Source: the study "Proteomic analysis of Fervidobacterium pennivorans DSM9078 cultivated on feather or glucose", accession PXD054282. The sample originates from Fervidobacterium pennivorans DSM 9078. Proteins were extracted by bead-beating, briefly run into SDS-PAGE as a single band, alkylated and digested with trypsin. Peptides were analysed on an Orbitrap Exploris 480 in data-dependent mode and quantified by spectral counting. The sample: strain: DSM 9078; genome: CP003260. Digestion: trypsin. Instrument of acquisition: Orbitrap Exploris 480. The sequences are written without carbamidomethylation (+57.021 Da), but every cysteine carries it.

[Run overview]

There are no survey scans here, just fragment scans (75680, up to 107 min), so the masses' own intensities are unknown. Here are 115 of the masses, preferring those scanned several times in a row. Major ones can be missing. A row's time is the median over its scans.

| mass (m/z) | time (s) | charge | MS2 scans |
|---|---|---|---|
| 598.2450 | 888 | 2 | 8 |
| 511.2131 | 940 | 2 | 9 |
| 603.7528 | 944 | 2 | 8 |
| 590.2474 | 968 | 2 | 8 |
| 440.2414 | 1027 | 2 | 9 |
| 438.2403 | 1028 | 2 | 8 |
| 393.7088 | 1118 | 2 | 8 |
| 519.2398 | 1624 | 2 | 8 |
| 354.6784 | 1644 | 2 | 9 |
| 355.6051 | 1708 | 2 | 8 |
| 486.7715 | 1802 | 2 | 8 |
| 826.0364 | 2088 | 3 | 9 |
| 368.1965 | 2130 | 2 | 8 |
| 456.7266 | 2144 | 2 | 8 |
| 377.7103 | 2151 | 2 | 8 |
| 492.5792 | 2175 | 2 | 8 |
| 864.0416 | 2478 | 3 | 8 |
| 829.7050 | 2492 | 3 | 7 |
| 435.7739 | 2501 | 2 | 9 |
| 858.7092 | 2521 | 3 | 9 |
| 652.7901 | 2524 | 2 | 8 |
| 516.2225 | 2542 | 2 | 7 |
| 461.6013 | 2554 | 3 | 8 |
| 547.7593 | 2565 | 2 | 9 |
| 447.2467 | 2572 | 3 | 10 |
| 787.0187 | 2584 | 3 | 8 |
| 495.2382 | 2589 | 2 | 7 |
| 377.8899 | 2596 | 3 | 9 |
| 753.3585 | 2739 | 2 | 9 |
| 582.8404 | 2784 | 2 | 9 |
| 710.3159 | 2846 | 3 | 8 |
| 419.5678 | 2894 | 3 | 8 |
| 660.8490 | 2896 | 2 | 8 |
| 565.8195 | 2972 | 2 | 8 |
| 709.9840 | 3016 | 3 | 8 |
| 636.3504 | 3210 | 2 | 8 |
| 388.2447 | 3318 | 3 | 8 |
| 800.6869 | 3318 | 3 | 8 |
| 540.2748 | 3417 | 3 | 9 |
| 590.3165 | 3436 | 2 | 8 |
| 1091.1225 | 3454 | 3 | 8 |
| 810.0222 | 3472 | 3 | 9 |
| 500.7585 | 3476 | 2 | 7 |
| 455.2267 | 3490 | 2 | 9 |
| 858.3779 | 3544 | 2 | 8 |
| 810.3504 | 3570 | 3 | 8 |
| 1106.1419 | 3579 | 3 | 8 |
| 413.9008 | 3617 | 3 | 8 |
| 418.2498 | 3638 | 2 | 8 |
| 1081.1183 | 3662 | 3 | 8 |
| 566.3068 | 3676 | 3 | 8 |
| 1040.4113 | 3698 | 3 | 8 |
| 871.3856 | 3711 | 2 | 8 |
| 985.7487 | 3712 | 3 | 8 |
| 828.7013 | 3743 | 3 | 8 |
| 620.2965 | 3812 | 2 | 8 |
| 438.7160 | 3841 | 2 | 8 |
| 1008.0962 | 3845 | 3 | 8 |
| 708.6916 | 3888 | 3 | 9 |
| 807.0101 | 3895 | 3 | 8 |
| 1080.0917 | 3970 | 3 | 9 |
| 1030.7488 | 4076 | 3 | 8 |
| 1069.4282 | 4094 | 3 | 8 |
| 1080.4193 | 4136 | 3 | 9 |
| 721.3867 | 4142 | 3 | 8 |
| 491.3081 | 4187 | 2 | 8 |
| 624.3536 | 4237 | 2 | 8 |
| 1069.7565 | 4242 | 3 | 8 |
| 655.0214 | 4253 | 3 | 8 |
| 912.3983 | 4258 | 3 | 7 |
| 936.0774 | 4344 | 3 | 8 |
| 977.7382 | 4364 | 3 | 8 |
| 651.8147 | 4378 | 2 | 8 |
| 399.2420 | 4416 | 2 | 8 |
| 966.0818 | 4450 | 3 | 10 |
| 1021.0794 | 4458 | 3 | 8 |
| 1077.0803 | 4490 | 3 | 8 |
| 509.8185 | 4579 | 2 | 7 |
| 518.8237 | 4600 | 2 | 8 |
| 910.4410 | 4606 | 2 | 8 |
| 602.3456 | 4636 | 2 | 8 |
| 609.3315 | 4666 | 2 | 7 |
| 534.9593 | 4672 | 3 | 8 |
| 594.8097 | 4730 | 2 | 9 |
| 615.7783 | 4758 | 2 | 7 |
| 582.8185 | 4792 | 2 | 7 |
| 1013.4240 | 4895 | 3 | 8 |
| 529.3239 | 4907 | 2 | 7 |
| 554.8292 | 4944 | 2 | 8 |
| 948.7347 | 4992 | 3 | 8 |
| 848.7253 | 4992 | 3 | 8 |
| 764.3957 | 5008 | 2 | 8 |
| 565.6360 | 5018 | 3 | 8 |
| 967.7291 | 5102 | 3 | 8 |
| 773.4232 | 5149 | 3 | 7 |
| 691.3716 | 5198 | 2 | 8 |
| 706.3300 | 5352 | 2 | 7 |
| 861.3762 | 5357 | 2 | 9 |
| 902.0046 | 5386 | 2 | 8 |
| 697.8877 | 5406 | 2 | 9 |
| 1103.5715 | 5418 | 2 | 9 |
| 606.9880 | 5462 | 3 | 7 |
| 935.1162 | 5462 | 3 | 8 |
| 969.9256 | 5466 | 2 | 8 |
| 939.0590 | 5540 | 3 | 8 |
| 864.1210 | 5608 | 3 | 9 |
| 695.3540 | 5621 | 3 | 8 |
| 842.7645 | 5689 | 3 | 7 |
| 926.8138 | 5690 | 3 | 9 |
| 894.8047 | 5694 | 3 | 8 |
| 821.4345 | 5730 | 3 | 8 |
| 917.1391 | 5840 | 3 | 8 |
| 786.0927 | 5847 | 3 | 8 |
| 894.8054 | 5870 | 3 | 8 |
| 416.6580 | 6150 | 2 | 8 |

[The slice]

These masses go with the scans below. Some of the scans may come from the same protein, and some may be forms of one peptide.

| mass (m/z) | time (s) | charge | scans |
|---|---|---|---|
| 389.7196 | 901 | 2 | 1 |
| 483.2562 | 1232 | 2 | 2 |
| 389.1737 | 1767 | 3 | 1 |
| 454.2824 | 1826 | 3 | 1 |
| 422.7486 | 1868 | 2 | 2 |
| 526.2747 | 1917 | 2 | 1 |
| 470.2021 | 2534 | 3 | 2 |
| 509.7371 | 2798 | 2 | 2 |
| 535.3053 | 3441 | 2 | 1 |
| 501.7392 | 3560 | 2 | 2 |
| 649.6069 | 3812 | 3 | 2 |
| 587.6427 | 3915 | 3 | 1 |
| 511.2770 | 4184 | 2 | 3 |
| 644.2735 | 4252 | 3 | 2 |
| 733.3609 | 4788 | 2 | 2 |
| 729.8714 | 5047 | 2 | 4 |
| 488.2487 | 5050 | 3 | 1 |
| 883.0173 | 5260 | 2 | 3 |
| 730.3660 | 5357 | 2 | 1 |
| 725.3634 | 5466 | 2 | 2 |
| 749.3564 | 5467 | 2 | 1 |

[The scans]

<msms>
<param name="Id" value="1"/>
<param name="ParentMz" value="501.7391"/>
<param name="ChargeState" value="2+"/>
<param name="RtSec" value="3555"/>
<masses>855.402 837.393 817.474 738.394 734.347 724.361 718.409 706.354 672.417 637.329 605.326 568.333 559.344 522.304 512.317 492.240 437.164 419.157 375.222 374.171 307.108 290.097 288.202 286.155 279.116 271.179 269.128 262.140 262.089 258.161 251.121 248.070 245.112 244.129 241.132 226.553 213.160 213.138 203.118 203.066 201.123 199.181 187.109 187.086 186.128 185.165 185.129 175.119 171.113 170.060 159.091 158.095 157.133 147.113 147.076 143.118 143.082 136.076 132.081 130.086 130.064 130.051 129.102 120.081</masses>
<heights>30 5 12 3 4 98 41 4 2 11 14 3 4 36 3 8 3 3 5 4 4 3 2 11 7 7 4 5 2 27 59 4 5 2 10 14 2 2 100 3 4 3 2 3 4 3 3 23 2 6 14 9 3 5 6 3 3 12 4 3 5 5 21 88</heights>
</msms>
Top hit: FMSDSFIR, 99%
Protein: Beta-galactosidase (Ferpe_0848, H9UBS1)
Marked peaks: 120.081 = F immonium | 175.119 = y1 | 203.066 = internal-SD | 251.121 = a2 | 271.179 = y2-NH3 | 279.116 = b2 | 288.202 = y2 | 290.097 = internal-SDS | 437.164 = internal-SDSF | 522.304 = y4 | 637.329 = y5 | 706.354 = y6-H2O | 724.361 = y6 | 837.393 = y7-H2O | 855.402 = y7

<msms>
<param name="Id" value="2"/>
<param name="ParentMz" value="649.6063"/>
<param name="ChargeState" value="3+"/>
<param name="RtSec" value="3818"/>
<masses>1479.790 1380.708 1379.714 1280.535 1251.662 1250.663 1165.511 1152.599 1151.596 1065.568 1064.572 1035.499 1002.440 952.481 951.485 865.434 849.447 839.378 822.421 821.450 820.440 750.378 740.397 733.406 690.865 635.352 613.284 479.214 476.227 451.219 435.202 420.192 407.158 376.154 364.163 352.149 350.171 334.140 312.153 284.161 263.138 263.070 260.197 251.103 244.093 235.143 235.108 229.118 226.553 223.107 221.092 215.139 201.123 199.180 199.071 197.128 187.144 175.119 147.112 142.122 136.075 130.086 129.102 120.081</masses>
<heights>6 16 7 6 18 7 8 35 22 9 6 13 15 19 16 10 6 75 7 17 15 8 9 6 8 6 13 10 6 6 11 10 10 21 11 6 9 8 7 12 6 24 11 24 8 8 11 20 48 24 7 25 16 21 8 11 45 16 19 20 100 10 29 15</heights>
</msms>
Top hit: M(ox)DIYGADYYPEHWDR, 99%
Protein: Beta-galactosidase (Ferpe_0848, H9UBS1)
Marked peaks: 136.075 = Y immonium | 175.119 = y1 | 199.071 = b2-CH4SO | 244.093 = internal-GAD | 263.070 = b2 | 312.153 = b3-CH4SO | 364.163 = internal-PEH | 376.154 = b3 | 407.158 = internal-YGAD | 420.192 = y6(2+) | 476.227 = y3 | 613.284 = y4 | 839.378 = y6 | 1002.440 = y7 | 1165.511 = y8 | 1280.535 = y9
Another precursor seems to contribute: ITSYVEVSLMSSKEEIK/3 at m/z 648.34, with 147.112 = y1 | 215.139 = b2 | 260.197 = y2 | 733.406 = y6 | 820.440 = y7 | 951.485 = y8 | 1064.572 = y9 | 1151.596 = y10 | 1250.663 = y11 | 1379.714 = y12

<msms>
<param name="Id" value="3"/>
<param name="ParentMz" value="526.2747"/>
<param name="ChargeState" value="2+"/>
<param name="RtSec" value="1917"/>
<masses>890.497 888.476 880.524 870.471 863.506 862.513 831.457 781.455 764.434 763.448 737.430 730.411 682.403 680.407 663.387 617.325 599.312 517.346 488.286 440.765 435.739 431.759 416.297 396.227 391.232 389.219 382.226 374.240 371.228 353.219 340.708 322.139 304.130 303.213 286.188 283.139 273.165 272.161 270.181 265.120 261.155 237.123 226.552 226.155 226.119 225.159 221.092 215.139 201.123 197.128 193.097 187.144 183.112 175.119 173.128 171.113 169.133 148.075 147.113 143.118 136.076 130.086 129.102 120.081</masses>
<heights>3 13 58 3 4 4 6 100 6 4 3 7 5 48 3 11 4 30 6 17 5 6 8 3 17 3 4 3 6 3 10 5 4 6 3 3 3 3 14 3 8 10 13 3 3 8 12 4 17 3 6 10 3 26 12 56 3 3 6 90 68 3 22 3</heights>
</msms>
Top hit: YGTIENLNK, 99%
Protein: Beta-galactosidase (Ferpe_0848, H9UBS1)
Marked peaks: 129.102 = y1-H2O | 130.086 = y1-NH3 | 136.076 = Y immonium | 147.113 = y1 | 193.097 = a2 | 221.092 = b2 | 261.155 = y2 | 272.161 = internal-GTI | 304.130 = b3-H2O | 322.139 = b3 | 374.240 = y3 | 435.739 = y8-H2O(2+) | 488.286 = y4 | 599.312 = y5-H2O | 617.325 = y5 | 730.411 = y6 | 831.457 = y7 | 870.471 = y8-H2O | 888.476 = y8

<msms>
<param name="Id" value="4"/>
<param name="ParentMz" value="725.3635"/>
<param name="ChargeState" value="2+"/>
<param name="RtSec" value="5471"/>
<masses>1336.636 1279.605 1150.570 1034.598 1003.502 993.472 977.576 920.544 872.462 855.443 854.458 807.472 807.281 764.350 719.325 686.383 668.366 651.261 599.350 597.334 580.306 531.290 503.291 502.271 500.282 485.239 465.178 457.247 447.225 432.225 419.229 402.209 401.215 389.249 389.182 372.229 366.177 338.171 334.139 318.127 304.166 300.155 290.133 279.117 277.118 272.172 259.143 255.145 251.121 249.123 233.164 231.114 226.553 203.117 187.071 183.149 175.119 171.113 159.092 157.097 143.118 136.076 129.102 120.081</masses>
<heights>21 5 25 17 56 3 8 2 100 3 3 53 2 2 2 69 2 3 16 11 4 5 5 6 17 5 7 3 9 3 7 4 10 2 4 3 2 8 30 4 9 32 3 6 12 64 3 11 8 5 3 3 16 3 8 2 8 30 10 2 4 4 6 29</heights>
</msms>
Top hit: IGEFMWSVVEPR, 99%
Protein: Beta-galactosidase (Ferpe_0848, H9UBS1)
Marked peaks: 120.081 = F immonium | 143.118 = a2 | 159.092 = W immonium | 171.113 = b2 | 175.119 = y1 | 187.071 = internal-GE | 249.123 = internal-EF-CO | 251.121 = internal-FM-CO | 255.145 = y2-NH3 | 272.172 = y2 | 277.118 = internal-EF | 279.117 = internal-FM | 290.133 = internal-MW-CO | 300.155 = b3 | 318.127 = internal-MW | 334.139 = internal-GEF | 401.215 = y3 | 419.229 = a4 | 447.225 = b4 | 465.178 = internal-GEFM | 500.282 = y4 | 599.350 = y5 | 668.366 = y6-H2O | 686.383 = y6 | 764.350 = b6 | 854.458 = y7-H2O | 855.443 = y7-NH3 | 872.462 = y7 | 1003.502 = y8 | 1150.570 = y9 | 1279.605 = y10 | 1336.636 = y11
Another precursor seems to contribute: VGFIGGIPIPPVER/2 at m/z 725.92, with 157.097 = b2 | 304.166 = b3 | 531.290 = b6 | 597.334 = y5 | 807.472 = y7 | 977.576 = y9 | 1034.598 = y10

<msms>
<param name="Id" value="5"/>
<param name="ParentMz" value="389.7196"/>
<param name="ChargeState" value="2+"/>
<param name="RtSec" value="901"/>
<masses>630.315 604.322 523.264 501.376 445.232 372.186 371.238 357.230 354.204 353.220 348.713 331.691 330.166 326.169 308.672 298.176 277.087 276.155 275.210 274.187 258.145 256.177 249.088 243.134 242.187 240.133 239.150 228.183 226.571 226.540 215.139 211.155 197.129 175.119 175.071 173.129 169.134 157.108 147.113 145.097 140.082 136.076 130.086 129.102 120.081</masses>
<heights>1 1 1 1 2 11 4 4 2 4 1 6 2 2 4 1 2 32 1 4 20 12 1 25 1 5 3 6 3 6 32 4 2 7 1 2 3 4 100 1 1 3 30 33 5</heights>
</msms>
Top hit: not identified

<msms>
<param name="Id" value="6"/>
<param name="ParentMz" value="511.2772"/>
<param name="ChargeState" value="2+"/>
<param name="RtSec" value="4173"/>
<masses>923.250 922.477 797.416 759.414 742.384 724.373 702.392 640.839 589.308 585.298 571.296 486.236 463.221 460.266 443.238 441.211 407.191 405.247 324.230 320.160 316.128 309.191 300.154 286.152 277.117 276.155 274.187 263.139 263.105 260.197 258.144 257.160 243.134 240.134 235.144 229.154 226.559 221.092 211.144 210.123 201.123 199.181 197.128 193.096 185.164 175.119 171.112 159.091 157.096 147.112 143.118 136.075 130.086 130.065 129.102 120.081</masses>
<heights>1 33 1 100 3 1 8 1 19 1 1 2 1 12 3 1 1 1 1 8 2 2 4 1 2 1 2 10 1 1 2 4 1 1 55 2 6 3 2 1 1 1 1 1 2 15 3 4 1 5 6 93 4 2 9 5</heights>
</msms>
Top hit: VYGIEWVR, 99%
Protein: Beta-galactosidase (Ferpe_0848, H9UBS1)
Marked peaks: 136.075 = Y immonium | 143.118 = internal-GI-CO | 159.091 = W immonium | 171.112 = internal-GI | 175.119 = y1 | 193.096 = internal-YG-CO | 221.092 = internal-YG | 235.144 = a2 | 243.134 = internal-IE | 257.160 = y2-NH3 | 263.139 = b2 | 274.187 = y2 | 286.152 = y4-H2O(2+) | 300.154 = internal-GIE | 316.128 = internal-EW | 320.160 = b3 | 443.238 = y3-NH3 | 460.266 = y3 | 463.221 = internal-YGIE | 486.236 = internal-GIEW | 571.296 = y4-H2O | 589.308 = y4 | 702.392 = y5 | 742.384 = y6-NH3 | 759.414 = y6 | 922.477 = y7

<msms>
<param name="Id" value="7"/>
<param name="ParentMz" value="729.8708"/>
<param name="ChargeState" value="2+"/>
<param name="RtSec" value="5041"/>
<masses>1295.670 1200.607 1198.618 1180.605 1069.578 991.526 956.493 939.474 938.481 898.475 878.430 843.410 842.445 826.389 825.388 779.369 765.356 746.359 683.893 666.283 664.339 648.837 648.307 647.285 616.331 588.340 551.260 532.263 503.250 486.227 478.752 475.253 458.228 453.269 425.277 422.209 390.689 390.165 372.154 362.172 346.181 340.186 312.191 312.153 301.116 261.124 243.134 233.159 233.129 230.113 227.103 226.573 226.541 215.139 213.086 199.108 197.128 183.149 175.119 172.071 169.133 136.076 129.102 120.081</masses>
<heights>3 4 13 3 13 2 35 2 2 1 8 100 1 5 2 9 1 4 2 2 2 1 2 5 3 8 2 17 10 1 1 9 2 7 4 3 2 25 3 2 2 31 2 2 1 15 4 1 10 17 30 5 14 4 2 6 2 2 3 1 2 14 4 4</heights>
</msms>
Top hit: YPEILPVDWNGR, 99%
Protein: Beta-galactosidase (Ferpe_0848, H9UBS1)
Marked peaks: 136.076 = Y immonium | 169.133 = internal-PV-CO | 172.071 = internal-NG | 175.119 = y1 | 197.128 = internal-PV | 199.108 = internal-PE-CO | 215.139 = internal-EI-CO | 227.103 = internal-PE | 233.129 = a2 | 243.134 = internal-EI | 261.124 = b2 | 312.153 = internal-PVD | 340.186 = internal-PEI | 346.181 = y3 | 362.172 = a3 | 372.154 = b3-H2O | 390.165 = b3 | 422.209 = y7(2+) | 453.269 = internal-PEIL | 475.253 = a4 | 478.752 = y8(2+) | 503.250 = b4 | 532.263 = y4 | 588.340 = a5 | 616.331 = b5 | 647.285 = y5 | 746.359 = y6 | 826.389 = y7-NH3 | 843.410 = y7 | 938.481 = y8-H2O | 939.474 = y8-NH3 | 956.493 = y8 | 1069.578 = y9 | 1180.605 = y10-H2O | 1198.618 = y10 | 1295.670 = y11

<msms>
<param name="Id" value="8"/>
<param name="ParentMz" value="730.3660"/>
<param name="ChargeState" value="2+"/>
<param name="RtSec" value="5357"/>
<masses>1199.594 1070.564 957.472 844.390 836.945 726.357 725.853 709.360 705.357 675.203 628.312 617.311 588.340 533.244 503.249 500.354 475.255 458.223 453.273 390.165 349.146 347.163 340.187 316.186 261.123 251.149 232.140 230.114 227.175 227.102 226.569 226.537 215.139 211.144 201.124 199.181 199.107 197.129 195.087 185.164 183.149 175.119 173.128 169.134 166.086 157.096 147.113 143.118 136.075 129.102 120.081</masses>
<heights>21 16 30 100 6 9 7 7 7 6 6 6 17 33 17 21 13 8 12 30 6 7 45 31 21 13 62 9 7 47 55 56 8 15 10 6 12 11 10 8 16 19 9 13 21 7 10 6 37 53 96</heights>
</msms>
Relative to scan 7, the neutral mass is about 0.99 Da heavier. Recurring here: scan 7's b2, b3, b4 and y1. Shifted by that mass: scan 7's y3 to 347.163, y4 to 533.244, y7 to 844.390, y8 to 957.472, y9 to 1070.564.
Top hit: YPEILPVDWN(deam)GR, 99%
Protein: Beta-galactosidase (Ferpe_0848, H9UBS1)
Marked peaks: 136.075 = Y immonium | 175.119 = y1 | 232.140 = y2 | 261.123 = b2 | 340.187 = internal-PEI | 347.163 = y3 | 390.165 = b3 | 475.255 = a4 | 503.249 = b4 | 533.244 = y4 | 844.390 = y7 | 957.472 = y8 | 1070.564 = y9 | 1199.594 = y10

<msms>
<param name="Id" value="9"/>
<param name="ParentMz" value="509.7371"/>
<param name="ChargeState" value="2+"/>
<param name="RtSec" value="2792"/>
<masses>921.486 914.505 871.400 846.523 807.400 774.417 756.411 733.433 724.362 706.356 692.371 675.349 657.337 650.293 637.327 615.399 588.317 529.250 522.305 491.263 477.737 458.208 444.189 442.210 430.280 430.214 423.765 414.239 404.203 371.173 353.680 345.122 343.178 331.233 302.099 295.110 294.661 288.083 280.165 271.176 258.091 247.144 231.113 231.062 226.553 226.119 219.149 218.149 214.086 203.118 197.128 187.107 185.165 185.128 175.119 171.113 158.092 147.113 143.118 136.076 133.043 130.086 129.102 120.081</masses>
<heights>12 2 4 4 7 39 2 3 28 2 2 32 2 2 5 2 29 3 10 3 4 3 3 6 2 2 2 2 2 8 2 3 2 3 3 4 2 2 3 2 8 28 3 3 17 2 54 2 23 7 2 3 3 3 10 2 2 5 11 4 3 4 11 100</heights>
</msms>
Compared with scan 1, this peptide measures about 16.00 Da heavier. The peaks in common include that scan's y1, y4, y5 and y6. Moved by the same mass: scan 1's b2 to 295.110, y7 to 871.400.
Top hit: FM(ox)SDSFIR, 99%
Protein: Beta-galactosidase (Ferpe_0848, H9UBS1)
Marked peaks: 120.081 = F immonium | 158.092 = y1-NH3 | 175.119 = y1 | 231.113 = b2-CH4SO | 271.176 = y2-NH3 | 295.110 = b2 | 353.680 = y6-H2O(2+) | 477.737 = precursor-CH4SO(2+) | 522.305 = y4 | 637.327 = y5 | 706.356 = y6-H2O | 724.362 = y6 | 807.400 = y7-CH4SO | 871.400 = y7

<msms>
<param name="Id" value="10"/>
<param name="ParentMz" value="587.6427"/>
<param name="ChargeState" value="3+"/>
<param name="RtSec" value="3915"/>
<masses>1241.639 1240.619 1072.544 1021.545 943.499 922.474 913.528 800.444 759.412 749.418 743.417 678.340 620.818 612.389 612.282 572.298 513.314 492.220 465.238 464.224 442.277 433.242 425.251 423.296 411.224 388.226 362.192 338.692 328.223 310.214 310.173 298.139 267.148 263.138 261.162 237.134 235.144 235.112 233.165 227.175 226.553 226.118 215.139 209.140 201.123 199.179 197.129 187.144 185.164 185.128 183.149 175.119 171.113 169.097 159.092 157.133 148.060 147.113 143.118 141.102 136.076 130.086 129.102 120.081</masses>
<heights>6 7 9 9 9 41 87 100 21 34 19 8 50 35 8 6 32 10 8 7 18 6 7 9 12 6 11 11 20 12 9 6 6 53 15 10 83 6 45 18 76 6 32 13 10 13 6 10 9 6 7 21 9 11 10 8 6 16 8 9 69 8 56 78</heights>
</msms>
Relative to scan 6, the neutral mass is about 739.37 Da heavier. Recurring here: scan 6's y1, y6 and y7.
Top hit: HVDLM(ox)KVYGIEWVR, 99%
Protein: Beta-galactosidase (Ferpe_0848, H9UBS1)
Marked peaks: 136.076 = Y immonium | 159.092 = W immonium | 175.119 = y1 | 209.140 = a2 | 237.134 = b2 | 411.224 = b7-H2O(2+) | 465.238 = b4 | 612.282 = b5 | 759.412 = y6 | 922.474 = y7 | 1021.545 = y8
Another precursor seems to contribute: YVIGMVAPAVR/2 at m/z 588.33, with 263.138 = b2 | 433.242 = b4 | 442.277 = y4 | 513.314 = y5 | 743.417 = y7 | 800.444 = y8 | 913.528 = y9

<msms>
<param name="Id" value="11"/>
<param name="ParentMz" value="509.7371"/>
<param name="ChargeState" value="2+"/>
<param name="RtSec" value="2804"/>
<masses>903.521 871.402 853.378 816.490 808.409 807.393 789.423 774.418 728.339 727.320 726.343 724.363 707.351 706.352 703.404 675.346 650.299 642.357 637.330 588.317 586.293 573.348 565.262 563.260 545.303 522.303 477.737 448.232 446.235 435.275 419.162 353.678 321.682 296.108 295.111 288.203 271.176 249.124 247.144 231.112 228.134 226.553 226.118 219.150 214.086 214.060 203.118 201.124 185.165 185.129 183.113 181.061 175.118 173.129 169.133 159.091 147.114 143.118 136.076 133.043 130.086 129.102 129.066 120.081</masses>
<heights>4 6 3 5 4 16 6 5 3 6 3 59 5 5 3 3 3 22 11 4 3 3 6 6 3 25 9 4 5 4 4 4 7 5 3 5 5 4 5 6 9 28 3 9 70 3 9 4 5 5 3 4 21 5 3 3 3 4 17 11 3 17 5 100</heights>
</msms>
Same precursor as scan 9 and at about the same time. The peaks in common include that scan's b2, y1, y4, y5, y6 and y7.
Top hit: FM(ox)SDSFIR, 99%
Protein: Beta-galactosidase (Ferpe_0848, H9UBS1)
Marked peaks: 120.081 = F immonium | 175.118 = y1 | 231.112 = b2-CH4SO | 271.176 = y2-NH3 | 288.203 = y2 | 295.111 = b2 | 353.678 = y6-H2O(2+) | 435.275 = y3 | 477.737 = precursor-CH4SO(2+) | 522.303 = y4 | 637.330 = y5 | 706.352 = y6-H2O | 724.363 = y6 | 871.402 = y7

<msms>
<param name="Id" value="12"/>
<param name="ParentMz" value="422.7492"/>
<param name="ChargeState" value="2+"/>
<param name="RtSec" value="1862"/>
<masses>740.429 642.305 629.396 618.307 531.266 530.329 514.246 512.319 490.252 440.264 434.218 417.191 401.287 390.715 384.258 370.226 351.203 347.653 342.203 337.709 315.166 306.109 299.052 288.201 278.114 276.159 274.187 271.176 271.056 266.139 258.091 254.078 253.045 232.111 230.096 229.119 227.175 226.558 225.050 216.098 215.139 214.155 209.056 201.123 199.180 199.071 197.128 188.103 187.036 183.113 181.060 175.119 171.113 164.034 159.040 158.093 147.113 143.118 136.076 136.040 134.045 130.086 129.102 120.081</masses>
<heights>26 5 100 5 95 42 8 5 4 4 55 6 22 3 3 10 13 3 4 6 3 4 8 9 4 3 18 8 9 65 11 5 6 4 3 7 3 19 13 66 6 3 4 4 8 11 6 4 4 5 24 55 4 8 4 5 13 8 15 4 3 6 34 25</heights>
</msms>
Top hit: SQVEIIR, 90%
Protein: Beta-galactosidase (Ferpe_0848, H9UBS1)
Marked peaks: 158.093 = y1-NH3 | 175.119 = y1 | 188.103 = a2 | 199.071 = b2-NH3 | 216.098 = b2 | 271.176 = y2-NH3 | 288.201 = y2 | 315.166 = b3 | 342.203 = internal-VEI | 370.226 = y6-H2O(2+) | 384.258 = y3-NH3 | 401.287 = y3 | 512.319 = y4-H2O | 530.329 = y4 | 629.396 = y5 | 740.429 = y6-NH3

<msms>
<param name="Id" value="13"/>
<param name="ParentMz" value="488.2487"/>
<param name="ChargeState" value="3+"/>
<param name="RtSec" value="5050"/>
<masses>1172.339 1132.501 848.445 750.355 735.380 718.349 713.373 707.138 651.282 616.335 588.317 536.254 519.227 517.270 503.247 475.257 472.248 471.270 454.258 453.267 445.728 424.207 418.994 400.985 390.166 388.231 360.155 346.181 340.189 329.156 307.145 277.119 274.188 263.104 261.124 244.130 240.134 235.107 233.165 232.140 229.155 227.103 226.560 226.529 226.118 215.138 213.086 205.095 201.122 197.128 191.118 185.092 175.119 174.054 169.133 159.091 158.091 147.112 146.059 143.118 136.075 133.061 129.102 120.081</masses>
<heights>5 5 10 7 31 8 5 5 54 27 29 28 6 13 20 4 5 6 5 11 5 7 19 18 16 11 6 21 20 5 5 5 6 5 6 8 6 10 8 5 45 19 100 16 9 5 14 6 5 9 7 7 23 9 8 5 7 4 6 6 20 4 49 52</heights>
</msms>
Against scan 7, this peptide measures about 4.00 Da heavier. The peaks in common include that scan's b2, b3, b4, b5, y1 and y3. Moved by the same mass, divided by the ion's charge: that scan's y4 to 536.254, y5 to 651.282, y6 to 750.355, y7(2+) to 424.207.
Top hit: YPEILPVDW(kyn)NGR, 90%
Protein: Beta-galactosidase (Ferpe_0848, H9UBS1)
Marked peaks: 136.075 = Y immonium | 158.091 = y1-NH3 | 159.091 = W immonium | 175.119 = y1 | 232.140 = y2 | 261.124 = b2 | 329.156 = y3-NH3 | 340.189 = internal-PEI | 346.181 = y3 | 390.166 = b3 | 424.207 = y7(2+) | 453.267 = internal-PEIL | 475.257 = a4 | 503.247 = b4 | 519.227 = y4-NH3 | 536.254 = y4 | 616.335 = b5 | 651.282 = y5 | 713.373 = b6 | 750.355 = y6

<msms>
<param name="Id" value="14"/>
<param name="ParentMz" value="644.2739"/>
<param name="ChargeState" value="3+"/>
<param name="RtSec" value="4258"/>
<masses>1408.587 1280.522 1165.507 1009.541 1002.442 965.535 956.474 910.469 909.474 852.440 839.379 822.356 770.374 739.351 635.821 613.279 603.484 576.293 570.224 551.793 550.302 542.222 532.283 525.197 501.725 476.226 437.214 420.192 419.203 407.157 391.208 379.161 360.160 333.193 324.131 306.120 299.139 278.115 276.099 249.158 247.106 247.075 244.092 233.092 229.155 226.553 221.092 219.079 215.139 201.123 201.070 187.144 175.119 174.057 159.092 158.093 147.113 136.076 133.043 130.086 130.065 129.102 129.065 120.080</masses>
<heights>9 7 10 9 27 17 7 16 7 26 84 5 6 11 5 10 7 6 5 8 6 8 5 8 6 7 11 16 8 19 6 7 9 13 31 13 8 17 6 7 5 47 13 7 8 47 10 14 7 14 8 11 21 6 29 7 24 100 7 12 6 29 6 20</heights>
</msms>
Compared with scan 2, the neutral mass is about 16.00 Da lighter. The peaks in common include scan 2's y1, y3, y4, y6, y6(2+), y7, y8 and y9. Shifted by that mass: scan 2's b2 to 247.075, b3 to 360.160.
Top hit: MDIYGADYYPEHWDR, 99%
Protein: Beta-galactosidase (Ferpe_0848, H9UBS1)
Marked peaks: 129.065 = internal-GA | 136.076 = Y immonium | 158.093 = y1-NH3 | 159.092 = W immonium | 175.119 = y1 | 219.079 = a2 | 221.092 = internal-YG | 244.092 = internal-GAD | 247.075 = b2 | 360.160 = b3 | 407.157 = internal-YGAD | 420.192 = y6(2+) | 476.226 = y3 | 501.725 = y7(2+) | 613.279 = y4 | 822.356 = y6-NH3 | 839.379 = y6 | 1002.442 = y7 | 1165.507 = y8 | 1280.522 = y9 | 1408.587 = y11

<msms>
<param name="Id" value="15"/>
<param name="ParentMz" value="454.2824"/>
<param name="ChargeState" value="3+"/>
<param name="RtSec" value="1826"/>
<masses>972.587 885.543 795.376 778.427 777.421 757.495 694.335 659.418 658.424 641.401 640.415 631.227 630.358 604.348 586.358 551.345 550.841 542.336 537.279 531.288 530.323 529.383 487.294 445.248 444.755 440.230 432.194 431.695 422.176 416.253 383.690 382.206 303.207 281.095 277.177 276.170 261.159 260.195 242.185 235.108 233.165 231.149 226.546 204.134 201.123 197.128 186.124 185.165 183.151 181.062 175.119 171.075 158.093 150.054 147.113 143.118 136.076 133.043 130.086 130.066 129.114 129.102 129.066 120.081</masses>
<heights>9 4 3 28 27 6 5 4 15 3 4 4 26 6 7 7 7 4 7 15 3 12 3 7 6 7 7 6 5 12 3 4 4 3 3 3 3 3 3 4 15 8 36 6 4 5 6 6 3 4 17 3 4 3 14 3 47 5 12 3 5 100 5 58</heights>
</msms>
Top hit: FLKSQVEIIRK, 98%
Protein: Beta-galactosidase (Ferpe_0848, H9UBS1)
Marked peaks: 120.081 = F immonium | 129.102 = y1-H2O | 129.114 = R immonium | 130.086 = y1-NH3 | 147.113 = y1 | 186.124 = b3-H2O(2+) | 233.165 = a2 | 261.159 = b2 | 529.383 = y4 | 542.336 = y9-NH3(2+) | 550.841 = y9(2+) | 551.345 = y9(2+) 13C | 604.348 = b5 | 640.415 = y5-H2O | 641.401 = y5-NH3 | 658.424 = y5 | 757.495 = y6 | 885.543 = y7 | 972.587 = y8

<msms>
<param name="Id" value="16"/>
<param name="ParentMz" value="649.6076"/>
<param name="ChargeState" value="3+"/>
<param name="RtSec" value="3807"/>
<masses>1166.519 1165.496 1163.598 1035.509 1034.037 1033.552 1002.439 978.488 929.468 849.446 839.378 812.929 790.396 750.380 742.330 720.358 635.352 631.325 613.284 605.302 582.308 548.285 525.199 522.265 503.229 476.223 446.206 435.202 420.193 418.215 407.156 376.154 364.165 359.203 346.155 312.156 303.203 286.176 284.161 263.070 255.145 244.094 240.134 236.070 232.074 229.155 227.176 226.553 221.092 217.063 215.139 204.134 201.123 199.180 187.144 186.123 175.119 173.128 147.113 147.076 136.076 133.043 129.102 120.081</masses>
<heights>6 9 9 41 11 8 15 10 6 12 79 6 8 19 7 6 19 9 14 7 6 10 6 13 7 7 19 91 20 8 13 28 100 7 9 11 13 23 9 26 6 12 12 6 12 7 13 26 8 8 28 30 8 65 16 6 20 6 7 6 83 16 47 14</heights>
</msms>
The same precursor as scan 2 and at about the same time. Shared peaks include that scan's b3, y1, y3, y4, y6, y6(2+), y7 and y8.
Top hit: M(ox)DIYGADYYPEHWDR, 99%
Protein: Beta-galactosidase (Ferpe_0848, H9UBS1)
Marked peaks: 136.076 = Y immonium | 175.119 = y1 | 244.094 = internal-GAD | 263.070 = b2 | 312.156 = b3-CH4SO | 376.154 = b3 | 407.156 = internal-YGAD | 420.193 = y6(2+) | 476.223 = y3 | 613.284 = y4 | 742.330 = y5 | 839.378 = y6 | 1002.439 = y7 | 1165.496 = y8

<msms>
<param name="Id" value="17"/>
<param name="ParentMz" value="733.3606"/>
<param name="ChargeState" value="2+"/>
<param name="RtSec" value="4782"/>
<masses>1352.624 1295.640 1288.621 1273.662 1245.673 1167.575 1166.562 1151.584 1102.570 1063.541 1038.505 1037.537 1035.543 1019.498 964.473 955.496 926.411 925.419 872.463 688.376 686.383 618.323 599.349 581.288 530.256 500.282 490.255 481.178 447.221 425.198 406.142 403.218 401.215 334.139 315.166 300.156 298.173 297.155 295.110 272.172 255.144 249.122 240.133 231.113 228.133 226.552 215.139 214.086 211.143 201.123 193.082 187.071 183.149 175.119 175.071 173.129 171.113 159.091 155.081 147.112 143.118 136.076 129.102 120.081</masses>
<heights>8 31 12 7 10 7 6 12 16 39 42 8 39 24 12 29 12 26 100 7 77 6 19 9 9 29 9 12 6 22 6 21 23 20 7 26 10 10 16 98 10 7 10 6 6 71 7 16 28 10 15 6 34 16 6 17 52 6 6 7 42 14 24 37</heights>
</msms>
Compared with scan 4, the neutral mass is about 15.99 Da heavier. The peaks in common include that scan's b4, y1, y2, y3, y4, y5, y6 and y7. Moved by the same mass: scan 4's y8 to 1019.498, y9 to 1166.562, y11 to 1352.624.
Top hit: IGEFM(ox)WSVVEPR, 99%
Protein: Beta-galactosidase (Ferpe_0848, H9UBS1)
Marked peaks: 120.081 = F immonium | 143.118 = a2 | 159.091 = W immonium | 171.113 = b2 | 175.119 = y1 | 187.071 = internal-GE | 255.144 = y2-NH3 | 272.172 = y2 | 295.110 = internal-FM(ox) | 300.156 = b3 | 334.139 = internal-GEF | 401.215 = y3 | 447.221 = b4 | 481.178 = internal-GEFM(ox) | 500.282 = y4 | 599.349 = y5 | 686.383 = y6 | 872.463 = y7 | 955.496 = y8-CH4SO | 1019.498 = y8 | 1102.570 = y9-CH4SO | 1166.562 = y9 | 1167.575 = y9 13C | 1352.624 = y11

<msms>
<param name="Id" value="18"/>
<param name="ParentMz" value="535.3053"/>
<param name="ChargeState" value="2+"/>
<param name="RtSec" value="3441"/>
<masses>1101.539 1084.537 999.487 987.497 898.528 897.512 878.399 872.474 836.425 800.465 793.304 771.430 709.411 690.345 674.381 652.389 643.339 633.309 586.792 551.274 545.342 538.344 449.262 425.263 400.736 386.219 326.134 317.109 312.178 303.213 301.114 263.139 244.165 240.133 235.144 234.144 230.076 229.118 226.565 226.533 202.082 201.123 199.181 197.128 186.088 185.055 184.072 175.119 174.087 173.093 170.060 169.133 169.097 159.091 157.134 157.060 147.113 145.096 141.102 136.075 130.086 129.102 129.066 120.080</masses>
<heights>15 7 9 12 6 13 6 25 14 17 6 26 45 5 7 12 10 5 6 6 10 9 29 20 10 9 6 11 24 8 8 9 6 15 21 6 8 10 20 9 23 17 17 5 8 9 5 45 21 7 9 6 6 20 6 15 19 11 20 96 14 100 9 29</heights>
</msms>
Top hit: ATPPAWLVSK, 60%
Protein: Beta-galactosidase (Ferpe_0848, H9UBS1), if the peptide is right
Marked peaks: 129.102 = y1-H2O | 130.086 = y1-NH3 | 145.096 = a2 | 147.113 = y1 | 159.091 = W immonium | 173.093 = b2 | 234.144 = y2 | 400.736 = y7(2+) | 449.262 = y8(2+) | 800.465 = y7 | 897.512 = y8

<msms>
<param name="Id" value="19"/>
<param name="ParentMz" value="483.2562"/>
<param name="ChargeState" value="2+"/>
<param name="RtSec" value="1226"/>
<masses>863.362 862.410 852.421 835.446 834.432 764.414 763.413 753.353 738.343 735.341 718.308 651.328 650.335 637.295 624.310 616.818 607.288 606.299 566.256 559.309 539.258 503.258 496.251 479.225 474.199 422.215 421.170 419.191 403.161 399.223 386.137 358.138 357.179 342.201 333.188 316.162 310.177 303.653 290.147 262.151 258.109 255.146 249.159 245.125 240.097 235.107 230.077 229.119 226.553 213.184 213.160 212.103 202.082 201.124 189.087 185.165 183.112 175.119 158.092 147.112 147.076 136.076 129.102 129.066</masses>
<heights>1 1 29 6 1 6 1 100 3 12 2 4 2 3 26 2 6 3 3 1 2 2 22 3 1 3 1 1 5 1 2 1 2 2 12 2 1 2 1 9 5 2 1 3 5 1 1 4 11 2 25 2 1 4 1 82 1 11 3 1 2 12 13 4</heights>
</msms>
Top hit: IVEQYASR, 99%
Protein: Beta-galactosidase (Ferpe_0848, H9UBS1)
Marked peaks: 136.076 = Y immonium | 158.092 = y1-NH3 | 175.119 = y1 | 185.165 = a2 | 201.124 = internal-VE-CO | 213.160 = b2 | 229.119 = internal-VE | 235.107 = internal-YA | 240.097 = internal-EQ-H2O | 245.125 = y2-NH3 | 258.109 = internal-EQ | 262.151 = y2 | 303.653 = y5-H2O(2+) | 316.162 = y3-NH3 | 333.188 = y3 | 342.201 = b3 | 357.179 = internal-VEQ | 403.161 = internal-EQY-H2O | 421.170 = internal-EQY | 479.225 = y4-NH3 | 496.251 = y4 | 606.299 = y5-H2O | 607.288 = y5-NH3 | 624.310 = y5 | 735.341 = y6-H2O | 753.353 = y6 | 852.421 = y7

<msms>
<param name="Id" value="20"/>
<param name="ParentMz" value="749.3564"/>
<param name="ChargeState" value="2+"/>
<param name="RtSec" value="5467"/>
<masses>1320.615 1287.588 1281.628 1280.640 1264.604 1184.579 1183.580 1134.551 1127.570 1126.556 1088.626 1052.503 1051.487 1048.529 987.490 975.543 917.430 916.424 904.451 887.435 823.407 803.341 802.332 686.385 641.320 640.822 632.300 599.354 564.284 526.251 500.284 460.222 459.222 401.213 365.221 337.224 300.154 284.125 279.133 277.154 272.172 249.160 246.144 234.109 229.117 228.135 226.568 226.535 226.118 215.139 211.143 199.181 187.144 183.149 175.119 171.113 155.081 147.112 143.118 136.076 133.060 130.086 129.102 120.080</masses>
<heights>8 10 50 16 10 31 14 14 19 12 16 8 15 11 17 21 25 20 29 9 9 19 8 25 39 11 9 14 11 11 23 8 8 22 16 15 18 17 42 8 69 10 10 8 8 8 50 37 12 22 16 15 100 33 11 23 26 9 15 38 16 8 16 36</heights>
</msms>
Against scan 17, the neutral mass is about 31.99 Da heavier. The peaks in common include scan 17's b2, b3, y1, y2, y3, y4, y5 and y6. Moved by the same mass: that scan's y7 to 904.451, y8 to 1051.487.
Top hit: IGEFM(ox)W(diox)SVVEPR, 90%
Protein: Beta-galactosidase (Ferpe_0848, H9UBS1)
Marked peaks: 120.080 = F immonium | 143.118 = a2 | 171.113 = b2 | 175.119 = y1 | 272.172 = y2 | 300.154 = b3 | 401.213 = y3 | 500.284 = y4 | 526.251 = y8(2+) | 599.354 = y5 | 686.385 = y6 | 887.435 = y7-NH3 | 904.451 = y7 | 987.490 = y8-CH4SO | 1051.487 = y8 | 1134.551 = y9-CH4SO | 1320.615 = y11-CH4SO

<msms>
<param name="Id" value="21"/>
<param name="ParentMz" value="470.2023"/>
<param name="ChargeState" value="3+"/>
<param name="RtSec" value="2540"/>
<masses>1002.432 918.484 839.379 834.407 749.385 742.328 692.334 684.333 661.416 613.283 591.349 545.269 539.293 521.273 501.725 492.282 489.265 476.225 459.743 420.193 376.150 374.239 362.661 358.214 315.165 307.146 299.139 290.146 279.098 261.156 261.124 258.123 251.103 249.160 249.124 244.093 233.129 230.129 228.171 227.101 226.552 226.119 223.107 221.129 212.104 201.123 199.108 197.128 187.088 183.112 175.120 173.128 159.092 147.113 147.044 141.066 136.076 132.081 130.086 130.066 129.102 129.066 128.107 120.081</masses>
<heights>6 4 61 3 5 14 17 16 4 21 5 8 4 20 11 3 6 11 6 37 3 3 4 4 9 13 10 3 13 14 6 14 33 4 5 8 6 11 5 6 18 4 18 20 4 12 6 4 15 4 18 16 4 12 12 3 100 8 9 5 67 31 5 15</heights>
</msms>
Compared with scan 14, the neutral mass is about 522.21 Da lighter. The peaks in common include scan 14's y1, y3, y4, y6, y6(2+) and y7(2+).
Top hit: GADYYPEHWDR, 99%
Protein: Beta-galactosidase (Ferpe_0848, H9UBS1)
Marked peaks: 129.066 = b2 | 136.076 = Y immonium | 159.092 = W immonium | 175.120 = y1 | 199.108 = internal-PE-CO | 227.101 = internal-PE | 233.129 = internal-YP-CO | 244.093 = b3 | 251.103 = internal-DY-CO | 261.124 = internal-YP | 279.098 = internal-DY | 290.146 = y2 | 307.146 = y4(2+) | 362.661 = y5-H2O(2+) | 420.193 = y6(2+) | 476.225 = y3 | 501.725 = y7(2+) | 613.283 = y4 | 742.328 = y5 | 839.379 = y6

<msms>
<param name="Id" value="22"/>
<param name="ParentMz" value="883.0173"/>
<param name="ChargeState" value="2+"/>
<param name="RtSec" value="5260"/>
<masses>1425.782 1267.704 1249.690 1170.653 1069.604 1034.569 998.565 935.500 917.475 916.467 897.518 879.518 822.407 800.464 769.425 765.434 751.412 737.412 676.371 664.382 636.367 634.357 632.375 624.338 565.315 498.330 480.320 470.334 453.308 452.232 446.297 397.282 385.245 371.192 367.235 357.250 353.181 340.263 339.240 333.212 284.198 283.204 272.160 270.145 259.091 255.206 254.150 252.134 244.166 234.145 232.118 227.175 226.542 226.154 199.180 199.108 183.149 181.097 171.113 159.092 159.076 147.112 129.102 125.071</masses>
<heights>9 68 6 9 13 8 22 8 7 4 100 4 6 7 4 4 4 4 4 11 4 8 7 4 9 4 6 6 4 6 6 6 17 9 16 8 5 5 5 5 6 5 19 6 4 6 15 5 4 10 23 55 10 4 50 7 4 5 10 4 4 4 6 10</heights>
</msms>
Top hit: IILGTPTATPPAWLVSK, 99%
Protein: Beta-galactosidase (Ferpe_0848, H9UBS1)
Marked peaks: 129.102 = y1-H2O | 147.112 = y1 | 159.076 = internal-GT | 159.092 = W immonium | 171.113 = internal-LG | 181.097 = internal-TP-H2O | 199.108 = internal-TP | 199.180 = a2 | 227.175 = b2 | 234.145 = y2 | 252.134 = internal-PTA-H2O | 254.150 = internal-LGT-H2O | 270.145 = internal-PTA | 272.160 = internal-LGT | 284.198 = internal-ILG | 333.212 = y3 | 340.263 = b3 | 371.192 = internal-TPTA | 385.245 = internal-ILGT | 397.282 = b4 | 446.297 = y4 | 452.232 = internal-PPAW | 470.334 = a5 | 480.320 = b5-H2O | 498.330 = b5 | 565.315 = internal-PPAWL | 632.375 = y5 | 634.357 = y12(2+) | 664.382 = internal-PPAWLV | 676.371 = y13-NH3(2+) | 800.464 = y7 | 879.518 = y8-H2O | 897.518 = y8 | 998.565 = y9 | 1069.604 = y10 | 1170.653 = y11 | 1249.690 = y12-H2O | 1267.704 = y12 | 1425.782 = y14

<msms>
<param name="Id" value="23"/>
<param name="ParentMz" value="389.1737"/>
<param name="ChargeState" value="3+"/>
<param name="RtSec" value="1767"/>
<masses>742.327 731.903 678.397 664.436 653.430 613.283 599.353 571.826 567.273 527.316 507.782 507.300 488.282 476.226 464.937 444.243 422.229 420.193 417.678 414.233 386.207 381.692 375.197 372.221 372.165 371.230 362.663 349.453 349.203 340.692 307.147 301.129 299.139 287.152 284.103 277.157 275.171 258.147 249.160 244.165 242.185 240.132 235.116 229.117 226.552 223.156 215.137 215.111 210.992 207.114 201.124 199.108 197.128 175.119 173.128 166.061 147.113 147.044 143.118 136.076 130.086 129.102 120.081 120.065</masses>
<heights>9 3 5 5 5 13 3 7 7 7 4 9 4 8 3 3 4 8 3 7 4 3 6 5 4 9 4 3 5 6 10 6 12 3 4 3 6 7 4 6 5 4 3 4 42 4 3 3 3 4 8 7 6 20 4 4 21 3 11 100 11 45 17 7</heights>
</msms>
Against scan 21, this peptide measures about 243.09 Da lighter. Recurring here: that scan's y1, y3, y4, y4(2+), y5 and y6(2+).
Top hit: YYPEHWDR, 99%
Protein: Beta-galactosidase (Ferpe_0848, H9UBS1)
Marked peaks: 136.076 = Y immonium | 175.119 = y1 | 299.139 = a2 | 307.147 = y4(2+) | 362.663 = y5-H2O(2+) | 420.193 = y6(2+) | 476.226 = y3 | 613.283 = y4 | 742.327 = y5

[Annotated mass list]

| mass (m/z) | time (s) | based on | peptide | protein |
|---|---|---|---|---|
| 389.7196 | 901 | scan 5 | no label | - |
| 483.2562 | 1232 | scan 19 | IVEQYASR | Beta-galactosidase (H9UBS1) |
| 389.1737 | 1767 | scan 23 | YYPEHWDR | Beta-galactosidase (H9UBS1) |
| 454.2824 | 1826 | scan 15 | FLKSQVEIIRK | Beta-galactosidase (H9UBS1) |
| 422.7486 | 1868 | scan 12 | SQVEIIR | Beta-galactosidase (H9UBS1) |
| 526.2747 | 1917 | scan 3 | YGTIENLNK | Beta-galactosidase (H9UBS1) |
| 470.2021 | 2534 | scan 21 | GADYYPEHWDR | Beta-galactosidase (H9UBS1) |
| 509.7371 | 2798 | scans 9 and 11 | FM(ox)SDSFIR | Beta-galactosidase (H9UBS1) |
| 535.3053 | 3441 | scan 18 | ATPPAWLVSK (uncertain) | Beta-galactosidase (H9UBS1), if the peptide is right |
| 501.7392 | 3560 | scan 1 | FMSDSFIR | Beta-galactosidase (H9UBS1) |
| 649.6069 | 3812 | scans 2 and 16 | M(ox)DIYGADYYPEHWDR | Beta-galactosidase (H9UBS1) |
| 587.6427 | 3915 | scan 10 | HVDLM(ox)KVYGIEWVR | Beta-galactosidase (H9UBS1) |
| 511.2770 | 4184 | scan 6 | VYGIEWVR | Beta-galactosidase (H9UBS1) |
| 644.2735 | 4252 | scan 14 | MDIYGADYYPEHWDR | Beta-galactosidase (H9UBS1) |
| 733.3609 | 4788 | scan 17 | IGEFM(ox)WSVVEPR | Beta-galactosidase (H9UBS1) |
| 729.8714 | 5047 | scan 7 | YPEILPVDWNGR | Beta-galactosidase (H9UBS1) |
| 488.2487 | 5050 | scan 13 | YPEILPVDW(kyn)NGR | Beta-galactosidase (H9UBS1) |
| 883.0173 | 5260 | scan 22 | IILGTPTATPPAWLVSK | Beta-galactosidase (H9UBS1) |
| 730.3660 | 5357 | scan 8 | YPEILPVDWN(deam)GR | Beta-galactosidase (H9UBS1) |
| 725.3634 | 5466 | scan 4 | IGEFMWSVVEPR | Beta-galactosidase (H9UBS1) |
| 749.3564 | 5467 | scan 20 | IGEFM(ox)W(diox)SVVEPR | Beta-galactosidase (H9UBS1) |

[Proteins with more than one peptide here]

- Scans 1, 2, 3, 4, 6, 7, 8, 9, 10, 11, 12, 13, 14, 15, 16, 17, 19, 20, 21, 22 and 23: 13 peptides of Beta-galactosidase (Ferpe_0848, H9UBS1). These scans cover residues 1-15, 21-46, 69-97, 121-128, 167-175 and 213-231 of its 614 residues. Scan 18 may belong here too.